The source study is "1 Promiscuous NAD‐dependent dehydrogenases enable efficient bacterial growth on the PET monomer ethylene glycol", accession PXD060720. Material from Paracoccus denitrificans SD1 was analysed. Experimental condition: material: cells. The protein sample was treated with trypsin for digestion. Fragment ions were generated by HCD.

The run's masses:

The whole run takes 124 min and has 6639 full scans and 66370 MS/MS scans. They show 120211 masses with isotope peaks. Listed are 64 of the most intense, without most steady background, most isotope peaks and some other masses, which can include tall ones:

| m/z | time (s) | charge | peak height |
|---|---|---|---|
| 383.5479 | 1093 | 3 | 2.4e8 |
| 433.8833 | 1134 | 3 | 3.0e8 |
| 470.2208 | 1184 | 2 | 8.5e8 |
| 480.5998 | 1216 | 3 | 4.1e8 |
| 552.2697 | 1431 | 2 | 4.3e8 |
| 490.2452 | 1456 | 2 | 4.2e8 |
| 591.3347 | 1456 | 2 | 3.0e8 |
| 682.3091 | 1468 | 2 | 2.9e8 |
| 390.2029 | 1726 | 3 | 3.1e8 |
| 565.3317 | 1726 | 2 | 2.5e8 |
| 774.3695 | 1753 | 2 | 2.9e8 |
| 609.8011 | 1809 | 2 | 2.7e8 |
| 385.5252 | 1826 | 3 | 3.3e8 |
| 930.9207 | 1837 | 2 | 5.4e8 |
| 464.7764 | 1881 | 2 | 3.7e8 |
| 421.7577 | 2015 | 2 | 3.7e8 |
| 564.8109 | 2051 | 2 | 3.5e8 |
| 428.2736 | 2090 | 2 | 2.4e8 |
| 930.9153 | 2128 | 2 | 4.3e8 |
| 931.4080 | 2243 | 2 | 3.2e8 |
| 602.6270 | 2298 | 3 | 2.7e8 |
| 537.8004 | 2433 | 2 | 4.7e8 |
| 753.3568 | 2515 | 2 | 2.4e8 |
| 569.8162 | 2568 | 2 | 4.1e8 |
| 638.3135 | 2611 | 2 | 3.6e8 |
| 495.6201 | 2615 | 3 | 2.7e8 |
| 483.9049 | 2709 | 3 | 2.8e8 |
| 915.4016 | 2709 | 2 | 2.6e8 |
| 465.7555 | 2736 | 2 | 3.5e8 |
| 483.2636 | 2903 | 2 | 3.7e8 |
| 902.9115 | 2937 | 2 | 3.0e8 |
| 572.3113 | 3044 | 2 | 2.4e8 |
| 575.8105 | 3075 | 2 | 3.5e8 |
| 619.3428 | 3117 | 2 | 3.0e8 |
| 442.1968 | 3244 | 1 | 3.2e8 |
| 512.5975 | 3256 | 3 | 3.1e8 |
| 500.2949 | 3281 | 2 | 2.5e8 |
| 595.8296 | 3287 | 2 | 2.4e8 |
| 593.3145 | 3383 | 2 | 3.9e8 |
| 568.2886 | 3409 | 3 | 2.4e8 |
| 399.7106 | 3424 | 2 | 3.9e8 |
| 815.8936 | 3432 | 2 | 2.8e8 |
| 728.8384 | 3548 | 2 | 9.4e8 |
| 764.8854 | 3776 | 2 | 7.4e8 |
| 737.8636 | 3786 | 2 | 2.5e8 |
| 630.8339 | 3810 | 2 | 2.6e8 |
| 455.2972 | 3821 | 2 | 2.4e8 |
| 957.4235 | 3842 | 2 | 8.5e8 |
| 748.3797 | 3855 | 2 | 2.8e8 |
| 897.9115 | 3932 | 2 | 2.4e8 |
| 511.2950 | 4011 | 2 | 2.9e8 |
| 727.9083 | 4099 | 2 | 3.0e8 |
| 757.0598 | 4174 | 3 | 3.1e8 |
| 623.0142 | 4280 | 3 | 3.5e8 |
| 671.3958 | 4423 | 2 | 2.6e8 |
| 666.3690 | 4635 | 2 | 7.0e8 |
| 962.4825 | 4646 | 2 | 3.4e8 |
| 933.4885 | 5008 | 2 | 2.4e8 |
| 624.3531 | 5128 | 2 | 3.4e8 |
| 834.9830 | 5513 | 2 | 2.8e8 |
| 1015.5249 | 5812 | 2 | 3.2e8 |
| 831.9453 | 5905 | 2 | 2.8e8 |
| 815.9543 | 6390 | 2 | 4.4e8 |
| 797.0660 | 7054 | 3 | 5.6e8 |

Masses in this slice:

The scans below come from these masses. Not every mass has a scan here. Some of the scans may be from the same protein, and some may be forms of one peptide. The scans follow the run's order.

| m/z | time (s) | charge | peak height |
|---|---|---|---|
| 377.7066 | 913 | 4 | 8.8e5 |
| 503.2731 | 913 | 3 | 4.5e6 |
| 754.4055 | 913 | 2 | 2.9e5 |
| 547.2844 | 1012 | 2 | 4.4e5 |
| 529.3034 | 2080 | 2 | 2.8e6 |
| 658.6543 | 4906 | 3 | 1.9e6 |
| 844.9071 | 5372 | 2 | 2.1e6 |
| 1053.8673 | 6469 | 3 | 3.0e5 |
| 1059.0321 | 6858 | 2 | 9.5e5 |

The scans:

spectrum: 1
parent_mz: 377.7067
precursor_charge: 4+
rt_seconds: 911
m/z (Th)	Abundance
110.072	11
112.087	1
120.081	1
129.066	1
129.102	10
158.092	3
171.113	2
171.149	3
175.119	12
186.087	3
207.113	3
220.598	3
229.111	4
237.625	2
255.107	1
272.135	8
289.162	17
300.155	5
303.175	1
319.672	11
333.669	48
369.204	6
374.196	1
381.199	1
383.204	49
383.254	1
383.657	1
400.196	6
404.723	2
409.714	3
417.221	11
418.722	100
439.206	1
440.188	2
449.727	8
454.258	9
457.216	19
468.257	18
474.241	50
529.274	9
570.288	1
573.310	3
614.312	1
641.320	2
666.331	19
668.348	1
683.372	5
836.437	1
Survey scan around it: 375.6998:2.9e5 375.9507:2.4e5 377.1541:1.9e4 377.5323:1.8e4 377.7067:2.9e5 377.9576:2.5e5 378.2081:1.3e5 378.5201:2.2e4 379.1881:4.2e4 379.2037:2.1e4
Best candidate: RVTGDHVAVVGQNR, 0.99
Protein: DNA topoisomerase 4 subunit A (parC, A1B539)
Identified fragments:
  110.072 imm H
  112.087 imm R-NH3
  120.081 b2-NH3++
  158.092 y1-NH3
  171.113 internal-VA
  175.119 y1
  186.087 internal-GQ
  229.111 y4-NH3++
  237.625 y4++
  272.135 y2-NH3
  289.162 y2
  333.669 b6++
  374.196 b7-H2O++
  383.204 b7++
  400.196 y3-NH3
  409.714 b8-H2O++
  417.221 y3
  418.722 b8++
  457.216 y4-NH3
  468.257 b9++
  474.241 y4
  529.274 b5
  573.310 y5
  666.331 b6
  836.437 b8

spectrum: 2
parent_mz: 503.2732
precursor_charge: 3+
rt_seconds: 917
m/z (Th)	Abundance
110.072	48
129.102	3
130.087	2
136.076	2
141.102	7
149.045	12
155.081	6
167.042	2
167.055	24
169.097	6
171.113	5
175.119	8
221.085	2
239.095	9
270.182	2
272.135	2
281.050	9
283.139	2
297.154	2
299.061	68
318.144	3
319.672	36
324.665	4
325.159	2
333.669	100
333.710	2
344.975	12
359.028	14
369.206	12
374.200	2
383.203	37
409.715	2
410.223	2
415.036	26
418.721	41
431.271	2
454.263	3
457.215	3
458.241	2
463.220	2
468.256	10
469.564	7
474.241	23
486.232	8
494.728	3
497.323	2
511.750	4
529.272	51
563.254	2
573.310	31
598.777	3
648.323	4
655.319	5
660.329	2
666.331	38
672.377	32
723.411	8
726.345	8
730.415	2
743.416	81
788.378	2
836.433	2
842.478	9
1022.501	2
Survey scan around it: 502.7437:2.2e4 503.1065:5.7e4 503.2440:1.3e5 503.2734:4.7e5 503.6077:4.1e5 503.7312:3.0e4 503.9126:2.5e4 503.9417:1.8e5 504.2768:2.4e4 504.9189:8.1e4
Same neutral mass as scan 1, at another charge and at about the same time. Recurring here: scan 1's b6++, b7++, b8, b8++, b9++, y1, y4 and y5.
Best candidate: RVTGDHVAVVGQNR, 0.99
Protein: DNA topoisomerase 4 subunit A (parC, A1B539)
Identified fragments:
  110.072 imm H
  171.113 internal-VA
  175.119 y1
  270.182 internal-VAV
  272.135 y2-NH3
  324.665 b6-H2O++
  325.159 b6-NH3++
  333.669 b6++
  374.200 b7-H2O++
  383.203 b7++
  409.715 b8-H2O++
  418.721 b8++
  457.215 y4-NH3
  468.256 b9++
  474.241 y4
  529.272 b5
  573.310 y5
  648.323 b6-H2O
  666.331 b6
  672.377 y6
  743.416 y7
  836.433 b8
  842.478 y8

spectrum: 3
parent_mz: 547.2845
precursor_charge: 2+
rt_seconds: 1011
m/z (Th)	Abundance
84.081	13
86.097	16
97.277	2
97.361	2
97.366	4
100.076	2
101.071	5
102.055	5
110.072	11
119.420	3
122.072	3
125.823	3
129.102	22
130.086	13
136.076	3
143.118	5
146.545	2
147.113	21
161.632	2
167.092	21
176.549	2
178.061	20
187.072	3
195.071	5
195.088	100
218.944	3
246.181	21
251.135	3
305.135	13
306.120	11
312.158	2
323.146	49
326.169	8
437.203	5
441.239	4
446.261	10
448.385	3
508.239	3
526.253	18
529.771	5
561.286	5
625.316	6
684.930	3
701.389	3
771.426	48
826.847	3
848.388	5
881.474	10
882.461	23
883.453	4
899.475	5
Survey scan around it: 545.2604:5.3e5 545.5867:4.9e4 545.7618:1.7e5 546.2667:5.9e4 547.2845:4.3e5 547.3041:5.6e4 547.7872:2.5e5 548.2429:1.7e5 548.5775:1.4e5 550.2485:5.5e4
Best candidate: GHQPLDAEVK, 0.99
Protein: DNA topoisomerase 4 subunit A (parC, A1B539)
Identified fragments:
  84.081 imm K-NH3
  86.097 imm L/I
  101.071 imm Q
  102.055 imm E
  110.072 imm H
  129.102 y1-H2O
  130.086 y1-NH3
  147.113 y1
  167.092 a2
  187.072 internal-DA
  195.088 b2
  246.181 y2
  305.135 b3-H2O
  306.120 b3-NH3
  323.146 b3
  326.169 internal-PLD
  441.239 y8-H2O++
  446.261 y4
  526.253 internal-PLDAE
  561.286 y5
  625.316 internal-PLDAEV
  771.426 y7
  848.388 b8
  881.474 y8-H2O
  882.461 y8-NH3
  899.475 y8

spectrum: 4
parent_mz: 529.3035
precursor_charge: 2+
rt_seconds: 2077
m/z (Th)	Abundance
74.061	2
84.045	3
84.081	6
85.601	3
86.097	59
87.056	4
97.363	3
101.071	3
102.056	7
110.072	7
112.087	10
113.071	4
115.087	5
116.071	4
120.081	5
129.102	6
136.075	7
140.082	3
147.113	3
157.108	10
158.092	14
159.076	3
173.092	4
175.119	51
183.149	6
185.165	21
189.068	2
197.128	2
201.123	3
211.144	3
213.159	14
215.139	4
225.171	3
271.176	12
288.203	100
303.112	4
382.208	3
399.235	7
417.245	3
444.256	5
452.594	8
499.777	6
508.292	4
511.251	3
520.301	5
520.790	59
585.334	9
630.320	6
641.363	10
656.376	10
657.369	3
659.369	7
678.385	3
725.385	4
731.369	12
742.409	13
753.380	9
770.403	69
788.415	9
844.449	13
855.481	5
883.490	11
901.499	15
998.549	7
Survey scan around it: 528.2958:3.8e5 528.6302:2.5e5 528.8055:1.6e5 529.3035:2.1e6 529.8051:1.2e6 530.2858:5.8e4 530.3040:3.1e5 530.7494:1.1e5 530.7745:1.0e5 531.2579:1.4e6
Best candidate: RLEEIELR, 0.99
Protein: DNA topoisomerase 4 subunit A (parC, A1B539)
Identified fragments:
  84.045 imm E-H2O
  86.097 imm L/I
  102.056 imm E
  112.087 imm R-NH3
  157.108 y1-H2O
  158.092 y1-NH3
  175.119 y1
  271.176 y2-NH3
  288.203 y2
  382.208 b3-NH3
  399.235 b3
  417.245 y3
  511.251 b4-NH3
  520.301 p-H2O++
  520.790 p-NH3++
  641.363 b5
  659.369 y5
  742.409 a6
  753.380 b6-NH3
  770.403 b6
  788.415 y6
  883.490 b7
  901.499 y7

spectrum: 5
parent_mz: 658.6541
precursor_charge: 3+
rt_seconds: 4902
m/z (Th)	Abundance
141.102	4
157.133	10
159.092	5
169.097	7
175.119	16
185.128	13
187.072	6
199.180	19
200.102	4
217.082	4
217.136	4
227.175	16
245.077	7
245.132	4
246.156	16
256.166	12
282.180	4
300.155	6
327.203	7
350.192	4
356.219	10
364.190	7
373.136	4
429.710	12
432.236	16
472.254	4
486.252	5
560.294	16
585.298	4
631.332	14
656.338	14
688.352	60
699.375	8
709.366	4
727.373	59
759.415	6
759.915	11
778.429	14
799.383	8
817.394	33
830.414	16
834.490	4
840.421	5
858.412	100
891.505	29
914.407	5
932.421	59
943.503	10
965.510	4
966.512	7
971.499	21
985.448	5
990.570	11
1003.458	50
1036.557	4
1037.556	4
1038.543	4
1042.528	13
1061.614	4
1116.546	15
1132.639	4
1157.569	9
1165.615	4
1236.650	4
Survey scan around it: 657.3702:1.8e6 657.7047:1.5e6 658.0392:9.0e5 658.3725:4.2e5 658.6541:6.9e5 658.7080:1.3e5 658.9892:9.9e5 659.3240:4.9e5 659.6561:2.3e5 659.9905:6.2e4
Best candidate: EREGLAAMLADEGAQWAR, 0.99
Protein: DNA topoisomerase 4 subunit A (parC, A1B539)
Identified fragments:
  157.133 internal-LA-CO
  159.092 imm W
  175.119 y1
  185.128 internal-LA
  187.072 internal-EG
  200.102 internal-AQ
  217.082 internal-DE-CO
  217.136 internal-ML-CO
  245.077 internal-DE
  245.132 internal-ML
  246.156 y2
  256.166 internal-LAA
  300.155 internal-EGL
  364.190 b7++
  373.136 internal-ADEG
  429.710 b8++
  432.236 y3
  486.252 b9++
  560.294 y4
  585.298 b5
  631.332 y5
  656.338 b6
  688.352 y6
  699.375 a7
  709.366 b7-H2O
  727.373 b7
  799.383 y7-H2O
  817.394 y7
  830.414 a8
  858.412 b8
  914.407 y8-H2O
  932.421 y8
  943.503 a9
  971.499 b9
  985.448 y9-H2O
  1003.458 y9
  1042.528 b10
  1116.546 y10
  1157.569 b11

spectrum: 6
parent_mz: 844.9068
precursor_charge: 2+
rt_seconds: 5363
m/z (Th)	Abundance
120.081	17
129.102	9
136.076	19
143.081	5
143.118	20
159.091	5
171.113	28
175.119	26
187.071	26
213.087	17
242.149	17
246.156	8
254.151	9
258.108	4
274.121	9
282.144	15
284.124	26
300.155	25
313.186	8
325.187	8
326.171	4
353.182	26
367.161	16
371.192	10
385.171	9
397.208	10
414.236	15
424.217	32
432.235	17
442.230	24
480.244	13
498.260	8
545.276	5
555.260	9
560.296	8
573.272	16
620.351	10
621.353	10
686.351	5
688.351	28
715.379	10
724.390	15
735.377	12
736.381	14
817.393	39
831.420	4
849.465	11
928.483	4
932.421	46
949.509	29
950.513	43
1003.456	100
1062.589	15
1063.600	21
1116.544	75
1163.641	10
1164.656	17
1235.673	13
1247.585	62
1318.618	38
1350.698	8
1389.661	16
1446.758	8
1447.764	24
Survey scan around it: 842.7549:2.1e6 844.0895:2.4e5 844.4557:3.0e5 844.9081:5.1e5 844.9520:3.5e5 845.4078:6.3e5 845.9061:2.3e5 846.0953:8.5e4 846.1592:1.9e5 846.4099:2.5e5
Against scan 5, this peptide measures about 285.14 Da lighter. The peaks in common include scan 5's y2, y3, y4, y6, y7, y8, y9 and y10. Moved by the same mass: that scan's b5 to 300.155 (b3 here), b6 to 371.192 (b4 here), b7 to 442.230 (b5 here), b8 to 573.272 (b6 here), b9 to 686.351 (b7 here).
Best candidate: EGLAAMLADEGAQWAR, 0.99
Protein: DNA topoisomerase 4 subunit A (parC, A1B539)
Identified fragments:
  143.081 internal-AA
  159.091 imm W
  175.119 y1
  187.071 b2
  246.156 y2
  258.108 internal-EGA
  274.121 internal-AAM
  282.144 b3-H2O
  300.155 b3
  313.186 internal-GLAA
  353.182 b4-H2O
  371.192 b4
  414.236 a5
  424.217 b5-H2O
  432.235 y3
  442.230 b5
  545.276 a6
  555.260 b6-H2O
  560.296 y4
  573.272 b6
  686.351 b7
  688.351 y6
  817.393 y7
  932.421 y8
  1003.456 y9
  1116.544 y10
  1247.585 y11
  1318.618 y12
  1389.661 y13
Likely also present: GIAPDATITLDFALNR, 2+, precursor 844.45. Ions: b2 171.113, b3 242.149, y5 620.351, y6 735.377, y8 949.509, y9 1062.589, y10 1163.641, y13 1446.758

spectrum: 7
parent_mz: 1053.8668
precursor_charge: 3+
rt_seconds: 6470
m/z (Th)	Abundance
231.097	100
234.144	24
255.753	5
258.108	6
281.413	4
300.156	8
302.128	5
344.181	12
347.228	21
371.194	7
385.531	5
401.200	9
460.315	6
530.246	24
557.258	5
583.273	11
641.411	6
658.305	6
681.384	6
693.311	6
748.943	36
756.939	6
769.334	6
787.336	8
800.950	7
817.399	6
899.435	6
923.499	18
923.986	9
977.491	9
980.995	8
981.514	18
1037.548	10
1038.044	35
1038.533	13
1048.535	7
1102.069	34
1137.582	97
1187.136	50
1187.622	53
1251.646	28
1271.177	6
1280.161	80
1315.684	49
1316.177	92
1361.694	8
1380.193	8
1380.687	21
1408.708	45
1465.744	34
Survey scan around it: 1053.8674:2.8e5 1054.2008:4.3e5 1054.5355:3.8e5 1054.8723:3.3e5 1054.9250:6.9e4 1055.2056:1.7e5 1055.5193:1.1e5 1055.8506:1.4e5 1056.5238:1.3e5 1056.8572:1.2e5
Best candidate: TEIGEAGEVAEIDMDAMIEREPITVILSK, 0.99
Protein: DNA topoisomerase 4 subunit A (parC, A1B539)
Identified fragments:
  231.097 b2
  234.144 y2
  258.108 internal-GEA
  300.156 internal-EIG
  344.181 b3
  347.228 y3
  371.194 internal-IGEA
  401.200 b4
  460.315 y4
  530.246 b5
  583.273 b6-H2O
  658.305 b7
  769.334 b8-H2O
  787.336 b8
  923.499 y16++
  980.995 y17++
  1037.548 y18++
  1102.069 y19++
  1137.582 y20++
  1187.136 y21++
  1251.646 y22++
  1280.161 y23++
  1315.684 y24++
  1316.177 y24++ iso1
  1380.193 y25++
  1380.687 y25++ iso1
  1408.708 y26++

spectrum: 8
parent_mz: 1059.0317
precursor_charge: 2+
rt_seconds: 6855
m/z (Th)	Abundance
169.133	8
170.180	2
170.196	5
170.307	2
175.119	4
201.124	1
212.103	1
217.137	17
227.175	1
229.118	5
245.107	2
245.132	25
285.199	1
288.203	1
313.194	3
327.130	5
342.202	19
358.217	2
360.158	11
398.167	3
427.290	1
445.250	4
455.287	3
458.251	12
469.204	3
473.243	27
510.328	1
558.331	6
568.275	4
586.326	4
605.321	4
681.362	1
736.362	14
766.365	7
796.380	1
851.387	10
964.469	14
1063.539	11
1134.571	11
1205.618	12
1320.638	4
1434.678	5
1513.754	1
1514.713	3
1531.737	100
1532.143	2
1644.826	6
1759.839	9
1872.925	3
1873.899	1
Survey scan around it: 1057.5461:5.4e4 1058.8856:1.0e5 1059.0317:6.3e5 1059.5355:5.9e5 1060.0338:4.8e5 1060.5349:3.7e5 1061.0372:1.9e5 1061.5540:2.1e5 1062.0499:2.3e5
Best candidate: LMIDLPNDAAVIDMFPWR, 0.99
Protein: DNA topoisomerase 4 subunit A (parC, A1B539)
Identified fragments:
  175.119 y1
  201.124 internal-ID-CO
  212.103 internal-PN
  217.137 a2
  229.118 internal-ID
  245.132 b2
  327.130 internal-PND
  342.202 internal-IDL
  358.217 b3
  360.158 internal-MID
  398.167 internal-PNDA
  445.250 a4
  458.251 y3
  469.204 internal-PNDAA
  473.243 b4
  558.331 a5
  568.275 internal-PNDAAV
  586.326 b5
  605.321 y4
  736.362 y5
  766.365 y13++
  851.387 y6
  964.469 y7
  1063.539 y8
  1134.571 y9
  1205.618 y10
  1320.638 y11
  1434.678 y12
  1514.713 y13-NH3
  1531.737 y13
  1644.826 y14
  1759.839 y15
  1872.925 y16

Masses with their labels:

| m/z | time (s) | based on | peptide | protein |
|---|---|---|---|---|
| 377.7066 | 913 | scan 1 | RVTGDHVAVVGQNR | parC |
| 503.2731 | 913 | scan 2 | RVTGDHVAVVGQNR | parC |
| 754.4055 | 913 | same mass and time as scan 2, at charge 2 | RVTGDHVAVVGQNR | parC |
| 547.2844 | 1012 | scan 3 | GHQPLDAEVK | parC |
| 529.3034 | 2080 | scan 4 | RLEEIELR | parC |
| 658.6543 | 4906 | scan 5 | EREGLAAMLADEGAQWAR | parC |
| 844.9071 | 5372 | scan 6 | EGLAAMLADEGAQWAR | parC |
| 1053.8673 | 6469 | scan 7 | TEIGEAGEVAEIDMDAMIEREPITVILSK | parC |
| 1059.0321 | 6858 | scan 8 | LMIDLPNDAAVIDMFPWR | parC |

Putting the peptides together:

- Scans 1, 2, 3, 4, 5, 6, 7 and 8: 7 peptides of DNA topoisomerase 4 subunit A (parC, A1B539). These scans cover residues 444-451, 460-477, 500-528, 537-546, 594-611 and 653-666 of its 747 residues.